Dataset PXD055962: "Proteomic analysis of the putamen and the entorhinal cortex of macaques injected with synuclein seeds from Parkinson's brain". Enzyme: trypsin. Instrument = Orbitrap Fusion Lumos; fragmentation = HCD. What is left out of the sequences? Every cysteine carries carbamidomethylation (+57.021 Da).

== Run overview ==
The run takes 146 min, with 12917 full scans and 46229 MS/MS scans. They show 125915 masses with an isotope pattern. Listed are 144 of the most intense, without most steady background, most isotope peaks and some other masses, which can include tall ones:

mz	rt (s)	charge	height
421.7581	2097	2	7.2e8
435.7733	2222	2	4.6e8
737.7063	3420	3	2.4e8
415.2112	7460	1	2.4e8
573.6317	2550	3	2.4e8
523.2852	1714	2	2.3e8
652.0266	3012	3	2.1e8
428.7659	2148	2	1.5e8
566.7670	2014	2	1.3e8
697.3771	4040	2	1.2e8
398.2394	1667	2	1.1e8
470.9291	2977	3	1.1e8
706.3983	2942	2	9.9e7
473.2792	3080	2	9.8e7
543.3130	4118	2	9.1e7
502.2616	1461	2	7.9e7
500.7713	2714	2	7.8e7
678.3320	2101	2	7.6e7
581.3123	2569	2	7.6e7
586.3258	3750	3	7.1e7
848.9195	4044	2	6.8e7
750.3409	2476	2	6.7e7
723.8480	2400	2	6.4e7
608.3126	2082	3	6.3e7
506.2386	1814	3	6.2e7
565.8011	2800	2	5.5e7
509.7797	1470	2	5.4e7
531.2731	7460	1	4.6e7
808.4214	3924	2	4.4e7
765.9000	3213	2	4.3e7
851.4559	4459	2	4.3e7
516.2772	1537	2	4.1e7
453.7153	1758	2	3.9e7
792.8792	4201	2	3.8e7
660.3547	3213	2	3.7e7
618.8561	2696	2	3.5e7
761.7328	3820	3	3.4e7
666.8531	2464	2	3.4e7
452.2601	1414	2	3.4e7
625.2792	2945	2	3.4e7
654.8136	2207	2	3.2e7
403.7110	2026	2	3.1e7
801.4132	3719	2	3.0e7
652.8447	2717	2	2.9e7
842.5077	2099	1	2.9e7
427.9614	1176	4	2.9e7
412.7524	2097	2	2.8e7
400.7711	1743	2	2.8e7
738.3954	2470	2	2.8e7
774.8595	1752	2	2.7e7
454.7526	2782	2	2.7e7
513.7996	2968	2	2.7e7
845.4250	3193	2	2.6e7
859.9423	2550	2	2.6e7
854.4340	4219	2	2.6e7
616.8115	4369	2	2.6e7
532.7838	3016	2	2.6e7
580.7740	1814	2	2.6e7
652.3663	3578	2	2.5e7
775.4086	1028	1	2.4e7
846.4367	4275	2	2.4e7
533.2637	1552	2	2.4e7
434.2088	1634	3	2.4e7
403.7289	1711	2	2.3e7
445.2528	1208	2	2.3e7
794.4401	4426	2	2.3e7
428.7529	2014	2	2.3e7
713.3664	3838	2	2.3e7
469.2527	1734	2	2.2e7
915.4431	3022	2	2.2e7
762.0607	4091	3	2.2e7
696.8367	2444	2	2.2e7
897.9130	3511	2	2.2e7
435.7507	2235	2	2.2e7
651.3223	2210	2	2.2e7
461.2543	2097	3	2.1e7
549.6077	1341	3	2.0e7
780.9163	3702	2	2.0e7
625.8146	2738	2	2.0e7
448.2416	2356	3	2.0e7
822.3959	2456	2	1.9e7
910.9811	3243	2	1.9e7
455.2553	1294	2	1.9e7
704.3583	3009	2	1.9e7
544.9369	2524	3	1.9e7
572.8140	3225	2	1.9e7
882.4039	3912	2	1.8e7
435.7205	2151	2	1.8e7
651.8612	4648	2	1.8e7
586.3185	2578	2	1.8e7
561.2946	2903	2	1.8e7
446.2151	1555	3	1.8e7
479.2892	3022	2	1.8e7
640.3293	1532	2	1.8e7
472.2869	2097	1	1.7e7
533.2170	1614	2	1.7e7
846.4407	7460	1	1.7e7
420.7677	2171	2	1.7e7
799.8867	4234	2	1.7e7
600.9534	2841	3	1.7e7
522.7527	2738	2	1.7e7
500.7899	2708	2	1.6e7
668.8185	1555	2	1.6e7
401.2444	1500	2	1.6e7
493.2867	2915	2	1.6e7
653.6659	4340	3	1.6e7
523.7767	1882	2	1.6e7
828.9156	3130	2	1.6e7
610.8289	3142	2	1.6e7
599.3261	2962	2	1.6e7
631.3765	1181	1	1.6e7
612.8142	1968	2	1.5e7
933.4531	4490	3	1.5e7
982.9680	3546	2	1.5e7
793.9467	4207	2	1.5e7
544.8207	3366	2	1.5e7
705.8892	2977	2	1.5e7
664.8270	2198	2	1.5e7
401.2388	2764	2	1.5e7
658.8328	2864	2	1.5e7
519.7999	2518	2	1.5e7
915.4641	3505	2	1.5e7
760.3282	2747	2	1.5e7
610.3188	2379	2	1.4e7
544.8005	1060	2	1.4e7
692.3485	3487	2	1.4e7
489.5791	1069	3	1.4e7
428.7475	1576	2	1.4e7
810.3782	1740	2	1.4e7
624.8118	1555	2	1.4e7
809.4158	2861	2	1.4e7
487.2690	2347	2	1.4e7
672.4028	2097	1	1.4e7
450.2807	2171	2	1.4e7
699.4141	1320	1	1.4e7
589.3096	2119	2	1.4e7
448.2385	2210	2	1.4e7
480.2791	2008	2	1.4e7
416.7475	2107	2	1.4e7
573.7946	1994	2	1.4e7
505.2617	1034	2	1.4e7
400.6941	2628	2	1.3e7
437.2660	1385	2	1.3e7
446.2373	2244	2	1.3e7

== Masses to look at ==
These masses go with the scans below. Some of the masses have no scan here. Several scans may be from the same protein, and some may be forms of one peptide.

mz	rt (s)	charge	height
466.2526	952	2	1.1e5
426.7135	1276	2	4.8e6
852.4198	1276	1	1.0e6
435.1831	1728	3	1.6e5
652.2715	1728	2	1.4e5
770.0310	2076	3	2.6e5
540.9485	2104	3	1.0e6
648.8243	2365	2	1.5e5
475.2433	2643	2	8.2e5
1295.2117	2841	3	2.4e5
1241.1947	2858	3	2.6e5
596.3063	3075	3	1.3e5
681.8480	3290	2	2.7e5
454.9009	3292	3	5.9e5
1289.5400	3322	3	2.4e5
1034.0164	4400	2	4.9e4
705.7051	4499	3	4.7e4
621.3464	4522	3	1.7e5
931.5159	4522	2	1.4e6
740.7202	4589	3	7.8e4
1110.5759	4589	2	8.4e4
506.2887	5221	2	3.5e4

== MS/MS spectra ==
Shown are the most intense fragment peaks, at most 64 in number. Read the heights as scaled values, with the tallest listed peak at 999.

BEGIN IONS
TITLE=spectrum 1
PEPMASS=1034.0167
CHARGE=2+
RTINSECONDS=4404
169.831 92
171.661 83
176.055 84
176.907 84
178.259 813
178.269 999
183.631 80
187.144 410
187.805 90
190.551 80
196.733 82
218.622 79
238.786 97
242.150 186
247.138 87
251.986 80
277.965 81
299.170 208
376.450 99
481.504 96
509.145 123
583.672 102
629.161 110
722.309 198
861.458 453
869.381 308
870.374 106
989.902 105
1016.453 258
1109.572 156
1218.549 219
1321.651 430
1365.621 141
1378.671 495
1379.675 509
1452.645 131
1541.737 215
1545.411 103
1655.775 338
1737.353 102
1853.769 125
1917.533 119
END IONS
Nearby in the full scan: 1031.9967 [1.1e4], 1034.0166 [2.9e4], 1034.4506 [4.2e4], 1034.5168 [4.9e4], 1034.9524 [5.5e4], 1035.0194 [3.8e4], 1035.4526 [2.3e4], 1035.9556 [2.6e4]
Proposed sequence: LQGINYGPDFTPSFANLGR
Conf.: fairly confident, 90%
From: Eukaryotic translation initiation factor 4 gamma 1 (EIF4G1, A0A2I3LXF0, Papio anubis)
Peak labels: y8 (861.458); y10 (1109.572); y12 (1321.651); y13 (1378.671); y14 (1541.737); y15 (1655.775); b2 (242.150); b3 (299.170); y13 iso1 (1379.675)

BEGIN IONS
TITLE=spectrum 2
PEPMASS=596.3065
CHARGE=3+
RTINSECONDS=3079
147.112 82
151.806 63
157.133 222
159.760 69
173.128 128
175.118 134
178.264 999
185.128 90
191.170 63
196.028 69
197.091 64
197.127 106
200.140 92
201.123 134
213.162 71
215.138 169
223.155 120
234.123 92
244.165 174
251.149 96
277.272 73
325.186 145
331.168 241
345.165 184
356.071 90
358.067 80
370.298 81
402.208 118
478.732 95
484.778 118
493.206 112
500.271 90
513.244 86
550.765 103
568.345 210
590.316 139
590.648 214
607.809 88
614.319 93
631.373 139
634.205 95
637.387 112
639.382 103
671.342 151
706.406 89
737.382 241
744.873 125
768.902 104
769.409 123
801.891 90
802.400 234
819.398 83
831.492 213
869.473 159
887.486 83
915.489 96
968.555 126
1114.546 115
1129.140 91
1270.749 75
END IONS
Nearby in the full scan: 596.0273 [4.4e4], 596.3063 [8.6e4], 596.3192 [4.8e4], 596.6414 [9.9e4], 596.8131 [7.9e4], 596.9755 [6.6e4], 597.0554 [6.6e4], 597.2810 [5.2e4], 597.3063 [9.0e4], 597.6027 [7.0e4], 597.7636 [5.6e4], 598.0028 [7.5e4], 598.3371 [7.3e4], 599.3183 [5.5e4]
Proposed sequence: ALNFNLDNSSSHLNLK
Conf.: confident, 99%
From: RING-type E3 ubiquitin transferase (FSD1L, A0A2I3MDC4, Papio anubis)
Peak labels: y1 (147.112); y4^2 (244.165); y10 (1114.546); y11^2 (614.319); y12^2 (671.342); y13^2 (744.873); y14^2 (801.891); b2 (185.128); a2 (157.133)
Likely interfering peptide: HLEINPDHSIIETLR, 3+, precursor 596.32. Ions: y1 (175.118); b2 (251.149); y5 (631.373); b7 (819.398); y7 (831.492); y8 (968.555)

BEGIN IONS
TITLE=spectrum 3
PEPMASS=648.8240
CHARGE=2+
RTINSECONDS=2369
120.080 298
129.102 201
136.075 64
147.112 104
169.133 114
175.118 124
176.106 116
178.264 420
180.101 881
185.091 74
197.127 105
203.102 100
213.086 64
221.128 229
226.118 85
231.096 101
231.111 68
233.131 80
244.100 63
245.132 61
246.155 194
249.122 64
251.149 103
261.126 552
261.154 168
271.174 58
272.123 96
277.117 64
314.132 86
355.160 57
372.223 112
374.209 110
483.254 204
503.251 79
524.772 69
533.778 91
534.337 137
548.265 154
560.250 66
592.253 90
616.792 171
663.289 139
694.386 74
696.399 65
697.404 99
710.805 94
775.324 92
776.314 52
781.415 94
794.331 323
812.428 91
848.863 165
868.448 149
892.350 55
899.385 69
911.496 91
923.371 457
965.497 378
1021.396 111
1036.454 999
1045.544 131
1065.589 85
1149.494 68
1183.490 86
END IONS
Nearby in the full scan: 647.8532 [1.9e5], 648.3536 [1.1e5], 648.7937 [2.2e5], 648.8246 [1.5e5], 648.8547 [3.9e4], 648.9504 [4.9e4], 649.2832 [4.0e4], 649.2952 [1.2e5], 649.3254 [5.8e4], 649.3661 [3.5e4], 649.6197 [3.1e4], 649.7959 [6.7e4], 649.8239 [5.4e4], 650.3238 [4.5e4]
Proposed sequence: ETTPSSTFTGIR
Conf.: confident, 99%
From: Oxidation resistance protein 1 (OXR1, A0A2I3N8P9, Papio anubis)
Peak labels: y1 (175.118); y6 (694.386); y7 (781.415); y8 (868.448); y9 (965.497); y9^2 (483.254); y10^2 (533.778); b2 (231.096); y2-17 (271.174); y10-18^2 (524.772); b2-18 (213.086); b3-18 (314.132); a2 (203.102); immonium F (120.080)

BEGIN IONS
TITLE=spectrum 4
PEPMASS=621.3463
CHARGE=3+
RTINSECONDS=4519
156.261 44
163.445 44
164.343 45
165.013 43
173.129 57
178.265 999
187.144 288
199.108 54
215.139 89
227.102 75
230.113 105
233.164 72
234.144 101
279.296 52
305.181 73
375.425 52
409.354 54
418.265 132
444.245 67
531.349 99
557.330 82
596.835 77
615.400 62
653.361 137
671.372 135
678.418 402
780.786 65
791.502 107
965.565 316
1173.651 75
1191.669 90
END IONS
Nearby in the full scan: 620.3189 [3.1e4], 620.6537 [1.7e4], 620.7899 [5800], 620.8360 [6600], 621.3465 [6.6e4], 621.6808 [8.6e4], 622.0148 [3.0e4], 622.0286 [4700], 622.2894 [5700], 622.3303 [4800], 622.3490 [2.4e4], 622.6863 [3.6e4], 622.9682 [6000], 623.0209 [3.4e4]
Proposed sequence: TLTQLNPESSLFIIASK
Conf.: confident, 99%
From: Glucose-6-phosphate isomerase (GPI, A0A2I3NEH6, Papio anubis)
Peak labels: y2 (234.144); y3 (305.181); y4 (418.265); y5 (531.349); y6 (678.418); y7 (791.502); y9 (965.565); y11 (1191.669); y12^2 (653.361); b2 (215.139); b4 (444.245); b5 (557.330); b6 (671.372); y11-18 (1173.651); a2 (187.144); internal PE-28 (199.108); internal PE (227.102); internal TQ (230.113)

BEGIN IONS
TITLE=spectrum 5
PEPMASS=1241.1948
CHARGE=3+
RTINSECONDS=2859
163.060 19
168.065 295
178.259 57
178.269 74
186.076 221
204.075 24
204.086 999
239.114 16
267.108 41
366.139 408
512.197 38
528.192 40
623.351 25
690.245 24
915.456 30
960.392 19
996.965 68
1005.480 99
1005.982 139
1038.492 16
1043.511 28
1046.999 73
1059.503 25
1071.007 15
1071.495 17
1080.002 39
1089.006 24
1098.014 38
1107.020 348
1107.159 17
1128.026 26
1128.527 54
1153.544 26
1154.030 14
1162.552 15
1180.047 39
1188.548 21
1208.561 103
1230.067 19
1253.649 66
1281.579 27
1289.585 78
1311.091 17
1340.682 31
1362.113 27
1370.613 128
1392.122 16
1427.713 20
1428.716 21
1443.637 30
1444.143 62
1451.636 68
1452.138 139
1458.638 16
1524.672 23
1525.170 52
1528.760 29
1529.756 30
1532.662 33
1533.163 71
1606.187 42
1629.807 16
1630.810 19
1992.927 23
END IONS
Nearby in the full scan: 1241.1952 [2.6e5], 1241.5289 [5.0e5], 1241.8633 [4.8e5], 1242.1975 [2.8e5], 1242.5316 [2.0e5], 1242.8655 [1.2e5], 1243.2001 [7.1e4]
Proposed sequence: HENTTSSPIQYEFSLTR, glycosylated (about 1712 Da of glycan, composition uncertain)
Conf.: fairly confident, 90%
From: Thy-1 membrane glycoprotein (THY1, A0A096N7S0, Papio anubis)
Peak labels: y5 (623.351); y7 (915.456); y8 (1043.511); y10 (1253.649); y11 (1340.682); y12 (1427.713); y13 (1528.760); y14 (1629.807); b2 (267.108); a2 (239.114); ox HexNAc-2H2O (168.065); ox HexNAc-H2O (186.076); ox HexNAc (204.086); ox HexHexNAc (366.139); ox HexHexNAcFuc (512.197); ox Hex2HexNAc (528.192); Y0^2 (1005.480); Y1^2 (1107.020); Y1+Fuc^2 (1180.047); Y2^2 (1208.561); Y2+Fuc^2 (1281.579); Y3^2 (1289.585); Y5^2 (1451.636); Y0^2 iso1 (1005.982); y12 iso1 (1428.716); Y5^2 iso1 (1452.138); y13 iso1 (1529.756); y14 iso1 (1630.810)

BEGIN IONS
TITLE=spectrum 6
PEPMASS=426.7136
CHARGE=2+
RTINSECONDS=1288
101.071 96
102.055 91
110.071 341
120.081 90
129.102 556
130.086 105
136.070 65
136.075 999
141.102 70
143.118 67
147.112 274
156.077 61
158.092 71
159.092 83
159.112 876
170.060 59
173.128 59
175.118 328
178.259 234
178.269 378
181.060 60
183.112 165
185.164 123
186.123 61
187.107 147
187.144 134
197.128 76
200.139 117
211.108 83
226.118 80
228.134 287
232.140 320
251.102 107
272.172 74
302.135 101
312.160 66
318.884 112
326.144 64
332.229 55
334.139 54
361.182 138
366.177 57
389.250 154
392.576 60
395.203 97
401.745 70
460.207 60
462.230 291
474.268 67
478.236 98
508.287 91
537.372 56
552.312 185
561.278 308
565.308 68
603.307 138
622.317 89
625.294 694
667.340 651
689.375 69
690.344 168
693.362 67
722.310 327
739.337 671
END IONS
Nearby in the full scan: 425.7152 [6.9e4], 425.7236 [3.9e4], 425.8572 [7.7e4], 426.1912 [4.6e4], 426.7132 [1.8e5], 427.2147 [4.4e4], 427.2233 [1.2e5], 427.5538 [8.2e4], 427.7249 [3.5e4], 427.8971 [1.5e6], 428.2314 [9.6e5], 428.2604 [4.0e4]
Proposed sequence: INYTEGR
Conf.: confident, 99%
From: Glucose-6-phosphate isomerase (GPI, A0A2I3NEH6, Papio anubis)
Peak labels: y1 (175.118); y2 (232.140); y3 (361.182); y4 (462.230); y5 (625.294); y6 (739.337); b2 (228.134); y1-17 (158.092); y6-17 (722.310); b2-17 (211.108); a2 (200.139); immonium E (102.055); immonium Y (136.075)

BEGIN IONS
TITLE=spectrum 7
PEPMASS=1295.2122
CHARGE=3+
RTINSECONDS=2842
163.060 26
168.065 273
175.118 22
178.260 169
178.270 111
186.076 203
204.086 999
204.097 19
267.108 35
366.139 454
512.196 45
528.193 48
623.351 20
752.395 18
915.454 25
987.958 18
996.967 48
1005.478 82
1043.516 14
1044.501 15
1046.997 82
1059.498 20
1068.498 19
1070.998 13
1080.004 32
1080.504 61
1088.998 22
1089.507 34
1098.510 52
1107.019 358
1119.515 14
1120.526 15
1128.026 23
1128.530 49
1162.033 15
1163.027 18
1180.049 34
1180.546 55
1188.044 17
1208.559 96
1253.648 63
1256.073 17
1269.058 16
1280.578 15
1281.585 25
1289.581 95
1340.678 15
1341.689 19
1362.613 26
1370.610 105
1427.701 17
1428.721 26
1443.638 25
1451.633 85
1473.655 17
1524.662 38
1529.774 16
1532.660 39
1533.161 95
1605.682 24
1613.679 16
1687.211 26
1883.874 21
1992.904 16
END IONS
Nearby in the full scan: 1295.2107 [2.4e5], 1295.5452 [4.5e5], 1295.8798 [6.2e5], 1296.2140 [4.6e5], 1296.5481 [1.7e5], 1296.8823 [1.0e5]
Proposed sequence: HENTTSSPIQYEFSLTR with an N-glycan of about 1874 Da, composition not settled
Conf.: fairly confident, 90%
From: Thy-1 membrane glycoprotein (THY1, A0A096N7S0, Papio anubis)
Peak labels: y1 (175.118); y5 (623.351); y6 (752.395); y7 (915.454); y8 (1043.516); y10 (1253.648); y11 (1340.678); y12 (1427.701); b2 (267.108); ox HexNAc-2H2O (168.065); ox HexNAc-H2O (186.076); ox HexNAc (204.086); ox HexHexNAc (366.139); ox HexHexNAcFuc (512.196); ox Hex2HexNAc (528.193); Y0^2 (1005.478); Y1^2 (1107.019); Y1+Fuc^2 (1180.049); Y2^2 (1208.559); Y2+Fuc^2 (1281.585); Y3^2 (1289.581); Y5^2 (1451.633); Y1+Fuc^2 iso1 (1180.546); y11 iso1 (1341.689)

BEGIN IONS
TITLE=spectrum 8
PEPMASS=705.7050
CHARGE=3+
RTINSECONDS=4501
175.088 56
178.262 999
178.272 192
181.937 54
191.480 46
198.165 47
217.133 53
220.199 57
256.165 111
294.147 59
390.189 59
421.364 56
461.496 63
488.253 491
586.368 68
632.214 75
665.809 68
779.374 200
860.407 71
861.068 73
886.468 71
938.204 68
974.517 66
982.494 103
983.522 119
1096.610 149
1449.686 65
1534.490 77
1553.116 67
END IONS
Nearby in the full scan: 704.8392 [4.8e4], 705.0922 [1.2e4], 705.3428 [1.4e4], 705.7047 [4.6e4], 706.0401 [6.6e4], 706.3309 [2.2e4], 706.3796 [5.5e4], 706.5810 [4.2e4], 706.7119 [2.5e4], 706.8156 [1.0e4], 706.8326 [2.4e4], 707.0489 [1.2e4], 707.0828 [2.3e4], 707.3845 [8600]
Proposed sequence: AAIFPGDTILETGEVIPPM[+15.9949]K
Conf.: tentative, 60%
From: NADH dehydrogenase [ubiquinone] 1 beta subcomplex subunit 6 (TOPORS, A0A096P1D6, Papio anubis), if the peptide is right
Peak labels: y2 (294.147); y4 (488.253); b3 (256.165); b9 (886.468)

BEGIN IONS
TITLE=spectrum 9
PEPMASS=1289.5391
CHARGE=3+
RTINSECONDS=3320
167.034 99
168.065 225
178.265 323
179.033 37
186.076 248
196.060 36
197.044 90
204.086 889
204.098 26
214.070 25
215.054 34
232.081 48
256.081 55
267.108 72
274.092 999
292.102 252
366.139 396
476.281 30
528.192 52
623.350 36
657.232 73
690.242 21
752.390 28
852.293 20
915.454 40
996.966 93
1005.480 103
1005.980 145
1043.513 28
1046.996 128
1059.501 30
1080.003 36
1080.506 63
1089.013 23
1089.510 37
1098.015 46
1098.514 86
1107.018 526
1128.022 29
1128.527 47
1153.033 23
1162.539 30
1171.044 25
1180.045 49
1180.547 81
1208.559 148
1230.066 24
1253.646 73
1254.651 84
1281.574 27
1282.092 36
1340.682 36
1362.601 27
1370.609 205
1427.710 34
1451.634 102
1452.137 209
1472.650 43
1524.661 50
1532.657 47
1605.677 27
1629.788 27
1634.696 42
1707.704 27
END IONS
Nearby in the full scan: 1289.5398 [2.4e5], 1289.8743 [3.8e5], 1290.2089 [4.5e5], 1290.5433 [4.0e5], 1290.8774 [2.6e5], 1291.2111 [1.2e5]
Proposed sequence: HEN[+1856.6556]TTSSPIQYEFSLTR
Conf.: fairly confident, 90%
From: Thy-1 membrane glycoprotein (THY1, A0A096N7S0, Papio anubis)
Peak labels: y4 (476.281); y5 (623.350); y6 (752.390); y7 (915.454); y8 (1043.513); y10 (1253.646); y11 (1340.682); y12 (1427.710); b2 (267.108); ox HexNAc-2H2O (168.065); ox HexNAc-H2O (186.076); ox HexNAc (204.086); ox NeuAc-H2O (274.092); ox NeuAc (292.102); ox HexHexNAc (366.139); ox Hex2HexNAc (528.192); ox HexHexNAcNeuAc (657.232); Y0^2 (1005.480); Y1^2 (1107.018); Y1+Fuc^2 (1180.045); Y2^2 (1208.559); Y5^2 (1451.634); Y0^2 iso1 (1005.980); Y1+Fuc^2 iso1 (1180.547); y10 iso1 (1254.651); Y5^2 iso1 (1452.137)

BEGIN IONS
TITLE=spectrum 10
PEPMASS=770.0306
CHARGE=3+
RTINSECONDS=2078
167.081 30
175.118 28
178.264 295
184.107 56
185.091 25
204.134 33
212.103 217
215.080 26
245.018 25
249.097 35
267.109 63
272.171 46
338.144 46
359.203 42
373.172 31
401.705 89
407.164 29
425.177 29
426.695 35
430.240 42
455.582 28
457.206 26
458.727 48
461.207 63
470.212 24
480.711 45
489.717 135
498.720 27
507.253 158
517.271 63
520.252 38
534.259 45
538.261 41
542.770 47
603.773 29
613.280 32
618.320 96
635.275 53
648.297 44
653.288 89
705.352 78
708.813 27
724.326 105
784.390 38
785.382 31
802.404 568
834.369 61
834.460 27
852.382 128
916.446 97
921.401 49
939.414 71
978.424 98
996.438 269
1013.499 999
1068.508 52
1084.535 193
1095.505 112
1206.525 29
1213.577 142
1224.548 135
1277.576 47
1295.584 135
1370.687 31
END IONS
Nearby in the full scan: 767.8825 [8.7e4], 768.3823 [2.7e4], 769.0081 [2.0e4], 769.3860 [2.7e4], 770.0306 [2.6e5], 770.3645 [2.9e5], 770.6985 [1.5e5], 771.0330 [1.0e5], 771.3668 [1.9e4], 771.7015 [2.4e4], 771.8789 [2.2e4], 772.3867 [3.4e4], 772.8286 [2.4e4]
Proposed sequence: EHASIDAQSGVEAPNPSTSASPR
Conf.: confident, 99%
From: NAD-dependent protein deacetylase (SIRT2, A0A0A0MVF2, Papio anubis)
Peak labels: y1 (175.118); y2 (272.171); y3 (359.203); y4 (430.240); y5 (517.271); y6 (618.320); y7 (705.352); y8 (802.404); y8^2 (401.705); y9 (916.446); y9^2 (458.727); y10 (1013.499); y10^2 (507.253); y11 (1084.535); y11^2 (542.770); y12 (1213.577); b2 (267.109); b3 (338.144); b4 (425.177); b5 (538.261); b6 (653.288); b7 (724.326); b8 (852.382); b8^2 (426.695); b9 (939.414); b9^2 (470.212); b10 (996.438); b10^2 (498.720); b11 (1095.505); b12 (1224.548); b13 (1295.584); b13^2 (648.297); y8-18 (784.390); y8-17 (785.382); y11-17^2 (534.259); b2-18 (249.097); b4-18 (407.164); b5-18 (520.252); b6-18 (635.275); b8-18 (834.369); b9-18 (921.401); b9-18^2 (461.207); b10-18 (978.424); b10-18^2 (489.717); b12-18^2 (603.773); b13-18 (1277.576); internal PS-18 (167.081); internal PN-28 (184.107); internal PS (185.091); internal PN (212.103); internal SGVE (373.172)

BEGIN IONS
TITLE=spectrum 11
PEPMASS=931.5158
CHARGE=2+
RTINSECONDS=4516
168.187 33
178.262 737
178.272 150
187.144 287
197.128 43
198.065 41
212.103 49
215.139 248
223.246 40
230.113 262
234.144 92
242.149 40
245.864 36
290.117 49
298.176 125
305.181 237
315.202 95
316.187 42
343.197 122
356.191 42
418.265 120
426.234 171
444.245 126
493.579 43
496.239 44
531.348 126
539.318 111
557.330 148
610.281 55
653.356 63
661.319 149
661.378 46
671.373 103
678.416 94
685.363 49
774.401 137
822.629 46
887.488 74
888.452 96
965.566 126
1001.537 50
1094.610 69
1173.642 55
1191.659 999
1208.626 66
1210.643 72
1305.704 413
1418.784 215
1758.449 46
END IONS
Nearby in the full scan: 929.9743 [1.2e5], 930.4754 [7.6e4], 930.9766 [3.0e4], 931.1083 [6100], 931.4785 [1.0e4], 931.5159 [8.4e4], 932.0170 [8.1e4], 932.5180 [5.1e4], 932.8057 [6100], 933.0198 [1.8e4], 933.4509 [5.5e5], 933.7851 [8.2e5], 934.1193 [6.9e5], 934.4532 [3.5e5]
Same neutral mass as scan 4, in a different charge state and at about the same time. Recurring here: scan 4's y2, y3, y4, y5, y6, y9, y11 and y12^2.
Proposed sequence: TLTQLNPESSLFIIASK
Conf.: confident, 99%
From: Glucose-6-phosphate isomerase (GPI, A0A2I3NEH6, Papio anubis)
Peak labels: y2 (234.144); y3 (305.181); y4 (418.265); y5 (531.348); y6 (678.416); y9 (965.566); y10 (1094.610); y11 (1191.659); y12 (1305.704); y12^2 (653.356); y13 (1418.784); b2 (215.139); b3 (316.187); b4 (444.245); b5 (557.330); b6 (671.373); y11-18 (1173.642); b2-18 (197.128); b3-18 (298.176); b4-18 (426.234); b5-18 (539.318); a2 (187.144); internal NP (212.103); internal TQ (230.113); internal QL (242.149); internal LTQ (343.197); internal QLN (356.191); internal PESSLF (661.319)

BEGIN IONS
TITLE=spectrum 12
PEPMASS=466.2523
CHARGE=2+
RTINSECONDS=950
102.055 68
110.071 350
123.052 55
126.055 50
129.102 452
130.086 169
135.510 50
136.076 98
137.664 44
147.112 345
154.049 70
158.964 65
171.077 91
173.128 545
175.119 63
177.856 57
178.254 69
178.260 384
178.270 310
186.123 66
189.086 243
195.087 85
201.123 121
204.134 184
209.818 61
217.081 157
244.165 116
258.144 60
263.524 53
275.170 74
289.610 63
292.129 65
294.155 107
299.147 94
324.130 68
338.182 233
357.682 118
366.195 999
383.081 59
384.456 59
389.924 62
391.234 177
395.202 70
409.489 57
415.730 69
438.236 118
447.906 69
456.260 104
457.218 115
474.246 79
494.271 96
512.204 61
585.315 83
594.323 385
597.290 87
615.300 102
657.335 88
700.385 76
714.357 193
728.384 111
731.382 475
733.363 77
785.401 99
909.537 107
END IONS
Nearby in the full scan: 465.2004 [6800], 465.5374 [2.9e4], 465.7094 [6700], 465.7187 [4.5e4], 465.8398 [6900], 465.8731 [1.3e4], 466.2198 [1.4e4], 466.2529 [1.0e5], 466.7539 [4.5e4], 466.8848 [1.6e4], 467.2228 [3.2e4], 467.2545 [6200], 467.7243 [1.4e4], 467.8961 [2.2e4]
Proposed sequence: TVHGVYQK
Conf.: confident, 99%
From: NADH dehydrogenase [ubiquinone] 1 beta subcomplex subunit 6 (TOPORS, A0A096P1D6, Papio anubis)
Peak labels: y1 (147.112); y2 (275.170); y3 (438.236); y5 (594.323); y6 (731.382); y6^2 (366.195); y7^2 (415.730); b2 (201.123); b3 (338.182); b4 (395.202); b5 (494.271); b6 (657.335); y1-18 (129.102); y1-17 (130.086); y2-17 (258.144); y6-17 (714.357); y6-17^2 (357.682); a2 (173.128); internal HG (195.087); internal YQ (292.129); internal VHG (294.155); internal HGVY (457.218); immonium H (110.071); immonium Y (136.076)

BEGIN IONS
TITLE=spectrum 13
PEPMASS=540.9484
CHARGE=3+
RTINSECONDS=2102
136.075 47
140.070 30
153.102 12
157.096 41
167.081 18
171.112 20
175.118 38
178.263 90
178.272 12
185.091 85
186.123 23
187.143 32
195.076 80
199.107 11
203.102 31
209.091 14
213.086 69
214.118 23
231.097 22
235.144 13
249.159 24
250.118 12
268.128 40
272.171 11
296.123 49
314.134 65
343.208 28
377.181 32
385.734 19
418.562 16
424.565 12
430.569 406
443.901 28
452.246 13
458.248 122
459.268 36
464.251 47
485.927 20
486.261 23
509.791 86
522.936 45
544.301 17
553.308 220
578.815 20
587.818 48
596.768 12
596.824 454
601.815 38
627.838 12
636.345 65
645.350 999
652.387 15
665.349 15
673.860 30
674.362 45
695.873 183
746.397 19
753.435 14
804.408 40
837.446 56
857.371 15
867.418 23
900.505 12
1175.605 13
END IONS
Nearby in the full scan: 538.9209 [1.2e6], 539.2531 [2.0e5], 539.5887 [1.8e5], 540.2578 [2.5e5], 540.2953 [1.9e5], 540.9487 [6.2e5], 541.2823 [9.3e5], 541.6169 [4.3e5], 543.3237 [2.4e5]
Compared with scan 3, the neutral mass is about 324.19 Da heavier. Recurring here: that scan's b2 and y1. Moved by the same mass, divided by the ion's charge: that scan's y9^2 to 645.350 (y12^2 here), y10^2 to 695.873 (y13^2 here).
Proposed sequence: ETTPSSTFTGIRPAR
Conf.: confident, 99%
From: Oxidation resistance protein 1 (OXR1, A0A2I3N8P9, Papio anubis)
Peak labels: y1 (175.118); y3 (343.208); y7^2 (385.734); y8^2 (459.268); y9^2 (509.791); y10^2 (553.308); y11^2 (596.824); y12^2 (645.350); y12^3 (430.569); y13^2 (695.873); y13^3 (464.251); y14^2 (746.397); b2 (231.097); y6-17 (652.387); y7-17 (753.435); y8-17 (900.505); y10-18^2 (544.301); y11-17 (1175.605); y11-18^2 (587.818); y12-18^2 (636.345); b2-18 (213.086); b3-18 (314.134); a2 (203.102); internal PS-28 (157.096); internal PS-18 (167.081); internal GI (171.112); internal PS (185.091); internal TP (199.107)

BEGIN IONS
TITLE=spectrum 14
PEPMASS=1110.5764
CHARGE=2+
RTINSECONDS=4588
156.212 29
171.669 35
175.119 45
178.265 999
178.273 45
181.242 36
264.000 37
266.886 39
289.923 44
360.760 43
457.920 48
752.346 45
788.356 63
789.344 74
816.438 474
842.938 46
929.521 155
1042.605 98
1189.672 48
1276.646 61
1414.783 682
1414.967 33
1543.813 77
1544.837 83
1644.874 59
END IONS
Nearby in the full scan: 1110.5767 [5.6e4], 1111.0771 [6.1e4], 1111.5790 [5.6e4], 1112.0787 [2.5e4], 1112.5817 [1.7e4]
Proposed sequence: LGYAGNTEPQFIIPSCIAIR
Conf.: fairly confident, 90%
From: Actin related protein 3B (A0A2I3M7K2, Papio anubis)
Peak labels: y1 (175.119); y7 (816.438); y8 (929.521); y9 (1042.605); y10 (1189.672); y12 (1414.783); y13 (1543.813); y14 (1644.874); b8-18 (788.356); b8-17 (789.344)

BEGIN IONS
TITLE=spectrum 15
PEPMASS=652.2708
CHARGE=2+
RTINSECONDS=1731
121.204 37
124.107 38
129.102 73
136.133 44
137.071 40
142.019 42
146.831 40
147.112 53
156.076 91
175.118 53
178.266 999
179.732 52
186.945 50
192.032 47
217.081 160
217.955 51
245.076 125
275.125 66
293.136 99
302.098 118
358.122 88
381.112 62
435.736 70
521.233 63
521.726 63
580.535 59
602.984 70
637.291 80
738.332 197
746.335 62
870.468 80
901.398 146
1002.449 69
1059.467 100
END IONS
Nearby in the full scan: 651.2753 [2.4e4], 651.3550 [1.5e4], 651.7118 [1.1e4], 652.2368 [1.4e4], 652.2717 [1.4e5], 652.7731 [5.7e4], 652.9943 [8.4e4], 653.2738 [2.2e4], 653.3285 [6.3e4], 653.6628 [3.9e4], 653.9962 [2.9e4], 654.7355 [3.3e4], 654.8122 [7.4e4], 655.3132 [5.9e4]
Proposed sequence: DEGTYTCALHH
Conf.: confident, 99%
From: Thy-1 membrane glycoprotein (THY1, A0A096N7S0, Papio anubis)
Peak labels: y1 (156.076); y2 (293.136); y5 (637.291); y6 (738.332); y7 (901.398); y8 (1002.449); y9 (1059.467); b2 (245.076); b3 (302.098); y2-18 (275.125); y9-18^2 (521.233); a2 (217.081)

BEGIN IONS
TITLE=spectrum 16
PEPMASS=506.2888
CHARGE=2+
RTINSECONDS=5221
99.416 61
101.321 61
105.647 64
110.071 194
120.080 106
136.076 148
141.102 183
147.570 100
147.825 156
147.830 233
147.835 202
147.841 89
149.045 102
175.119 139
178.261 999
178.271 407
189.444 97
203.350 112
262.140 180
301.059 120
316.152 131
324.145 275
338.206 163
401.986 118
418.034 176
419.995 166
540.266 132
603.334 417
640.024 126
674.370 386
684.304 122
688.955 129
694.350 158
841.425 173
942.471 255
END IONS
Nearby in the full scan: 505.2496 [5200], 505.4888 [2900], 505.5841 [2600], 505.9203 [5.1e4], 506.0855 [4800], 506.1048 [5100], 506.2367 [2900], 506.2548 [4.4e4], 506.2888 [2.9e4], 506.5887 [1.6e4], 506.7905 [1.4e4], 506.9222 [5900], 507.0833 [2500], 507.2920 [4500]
Proposed sequence: [-17.0265]-QLLADLIDK
Conf.: fairly confident, 90%
From: Plexin-A4 (PLXNA4, A0A096NEW7, Papio anubis)
Peak labels: y2 (262.140); y5 (603.334); y6 (674.370); b3 (338.206)

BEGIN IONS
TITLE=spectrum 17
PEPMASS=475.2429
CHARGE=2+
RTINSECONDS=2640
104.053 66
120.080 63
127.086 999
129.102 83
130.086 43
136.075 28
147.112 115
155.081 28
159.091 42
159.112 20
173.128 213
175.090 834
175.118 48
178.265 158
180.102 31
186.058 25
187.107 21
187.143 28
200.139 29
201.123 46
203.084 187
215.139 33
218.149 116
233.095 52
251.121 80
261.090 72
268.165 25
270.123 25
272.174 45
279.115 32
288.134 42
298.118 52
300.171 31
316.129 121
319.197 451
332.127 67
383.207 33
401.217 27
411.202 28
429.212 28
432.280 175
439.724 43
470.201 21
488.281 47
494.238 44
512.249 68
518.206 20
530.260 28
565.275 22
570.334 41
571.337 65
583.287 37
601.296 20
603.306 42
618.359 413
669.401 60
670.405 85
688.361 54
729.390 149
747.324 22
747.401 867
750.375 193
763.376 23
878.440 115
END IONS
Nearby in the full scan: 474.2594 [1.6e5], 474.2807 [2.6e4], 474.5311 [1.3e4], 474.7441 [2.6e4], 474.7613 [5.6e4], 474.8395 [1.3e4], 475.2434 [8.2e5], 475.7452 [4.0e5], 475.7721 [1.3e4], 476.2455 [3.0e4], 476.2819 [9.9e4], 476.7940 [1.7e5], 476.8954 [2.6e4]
Proposed sequence: AMEWITAK
Conf.: confident, 99%
From: ATP-dependent 6-phosphofructokinase (PFKP, A0A8I5MY08, Papio anubis)
Peak labels: y1 (147.112); y2 (218.149); y3 (319.197); y4 (432.280); y5 (618.359); y6 (747.401); y7 (878.440); y7^2 (439.724); b2 (203.084); b3 (332.127); b4 (518.206); y1-18 (129.102); y1-17 (130.086); y2-18 (200.139); y2-17 (201.123); y6-18 (729.390); a2 (175.090); internal IT-28 (187.143); internal IT (215.139); internal ME-28 (233.095); internal ME (261.090); internal WI-28 (272.174); internal EW-28 (288.134); internal EW-18 (298.118); internal WI (300.171); internal EW (316.129); internal WIT-18 (383.207); internal WIT (401.217); internal EWI-18 (411.202); internal EWI (429.212); internal EWIT (530.260); immonium M (104.053); immonium W (159.091)

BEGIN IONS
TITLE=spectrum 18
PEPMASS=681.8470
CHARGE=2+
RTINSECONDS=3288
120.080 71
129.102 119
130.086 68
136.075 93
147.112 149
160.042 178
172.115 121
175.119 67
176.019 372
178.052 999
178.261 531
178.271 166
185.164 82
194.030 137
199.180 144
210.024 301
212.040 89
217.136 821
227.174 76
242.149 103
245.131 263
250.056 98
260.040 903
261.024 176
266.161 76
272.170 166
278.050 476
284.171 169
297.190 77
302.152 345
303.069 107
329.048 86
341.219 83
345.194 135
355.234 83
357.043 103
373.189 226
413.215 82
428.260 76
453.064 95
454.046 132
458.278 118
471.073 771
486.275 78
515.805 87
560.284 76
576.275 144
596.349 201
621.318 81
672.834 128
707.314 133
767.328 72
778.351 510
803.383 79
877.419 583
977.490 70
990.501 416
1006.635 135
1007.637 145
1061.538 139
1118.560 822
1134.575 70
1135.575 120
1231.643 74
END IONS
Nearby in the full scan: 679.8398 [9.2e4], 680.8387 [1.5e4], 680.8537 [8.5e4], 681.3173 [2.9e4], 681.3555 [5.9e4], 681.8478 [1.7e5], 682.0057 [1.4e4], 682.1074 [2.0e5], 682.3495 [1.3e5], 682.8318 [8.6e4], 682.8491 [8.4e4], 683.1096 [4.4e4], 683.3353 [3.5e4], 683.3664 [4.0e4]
Proposed sequence: MLGALVAMYEHK
Conf.: confident, 99%
From: Glucose-6-phosphate isomerase (GPI, A0A2I3NEH6, Papio anubis)
Peak labels: y1 (147.112); y2 (284.171); y3 (413.215); y4 (576.275); y5 (707.314); y6 (778.351); y7 (877.419); y8 (990.501); y9 (1061.538); y10 (1118.560); y11 (1231.643); b2 (245.131); b3 (302.152); b4 (373.189); b5 (486.275); y1-18 (129.102); y1-17 (130.086); y2-18 (266.161); a2 (217.136); a4 (345.194); a5 (458.278); precursor-18^2 (672.834); internal LGA (242.149); internal GALV (341.219); internal LGAL (355.234); immonium Y (136.075)

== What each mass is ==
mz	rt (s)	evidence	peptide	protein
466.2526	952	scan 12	TVHGVYQK	TOPORS
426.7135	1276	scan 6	INYTEGR	GPI
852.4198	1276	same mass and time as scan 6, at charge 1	INYTEGR	GPI
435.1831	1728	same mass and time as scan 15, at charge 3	DEGTYTCALHH	THY1
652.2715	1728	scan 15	DEGTYTCALHH	THY1
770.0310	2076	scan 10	EHASIDAQSGVEAPNPSTSASPR	SIRT2
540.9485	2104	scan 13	ETTPSSTFTGIRPAR	OXR1
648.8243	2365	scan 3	ETTPSSTFTGIR	OXR1
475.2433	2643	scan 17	AMEWITAK	PFKP
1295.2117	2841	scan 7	HENTTSSPIQYEFSLTR with an N-glycan of about 1874 Da, composition not settled	THY1
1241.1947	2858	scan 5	HENTTSSPIQYEFSLTR plus an N-glycan near 1712 Da; its composition is open	THY1
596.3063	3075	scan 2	ALNFNLDNSSSHLNLK	FSD1L
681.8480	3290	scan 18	MLGALVAMYEHK	GPI
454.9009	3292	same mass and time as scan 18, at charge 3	MLGALVAMYEHK	GPI
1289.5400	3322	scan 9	HEN[+1856.6556]TTSSPIQYEFSLTR	THY1
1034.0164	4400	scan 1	LQGINYGPDFTPSFANLGR	EIF4G1
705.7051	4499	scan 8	AAIFPGDTILETGEVIPPM[+15.9949]K (uncertain)	TOPORS, if the peptide is right
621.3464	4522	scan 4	TLTQLNPESSLFIIASK	GPI
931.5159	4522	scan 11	TLTQLNPESSLFIIASK	GPI
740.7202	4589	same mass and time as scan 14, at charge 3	LGYAGNTEPQFIIPSCIAIR	Actin related protein 3B (A0A2I3M7K2)
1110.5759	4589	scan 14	LGYAGNTEPQFIIPSCIAIR	Actin related protein 3B (A0A2I3M7K2)
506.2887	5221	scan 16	[-17.0265]-QLLADLIDK	PLXNA4

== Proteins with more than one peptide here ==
- Scans 3 and 13: 2 peptides of Oxidation resistance protein 1 (OXR1, A0A2I3N8P9, Papio anubis). These scans cover residues 183-197 of its 873 residues.
- Scans 4, 6, 11 and 18: 3 peptides of Glucose-6-phosphate isomerase (GPI, A0A2I3NEH6, Papio anubis). These scans cover residues 129-135, 234-250 and 525-536 of its 597 residues.
- Scans 5, 7, 9 and 15: 2 peptides of Thy-1 membrane glycoprotein (THY1, A0A096N7S0, Papio anubis). These scans cover residues 40-56 and 98-108 of its 165 residues.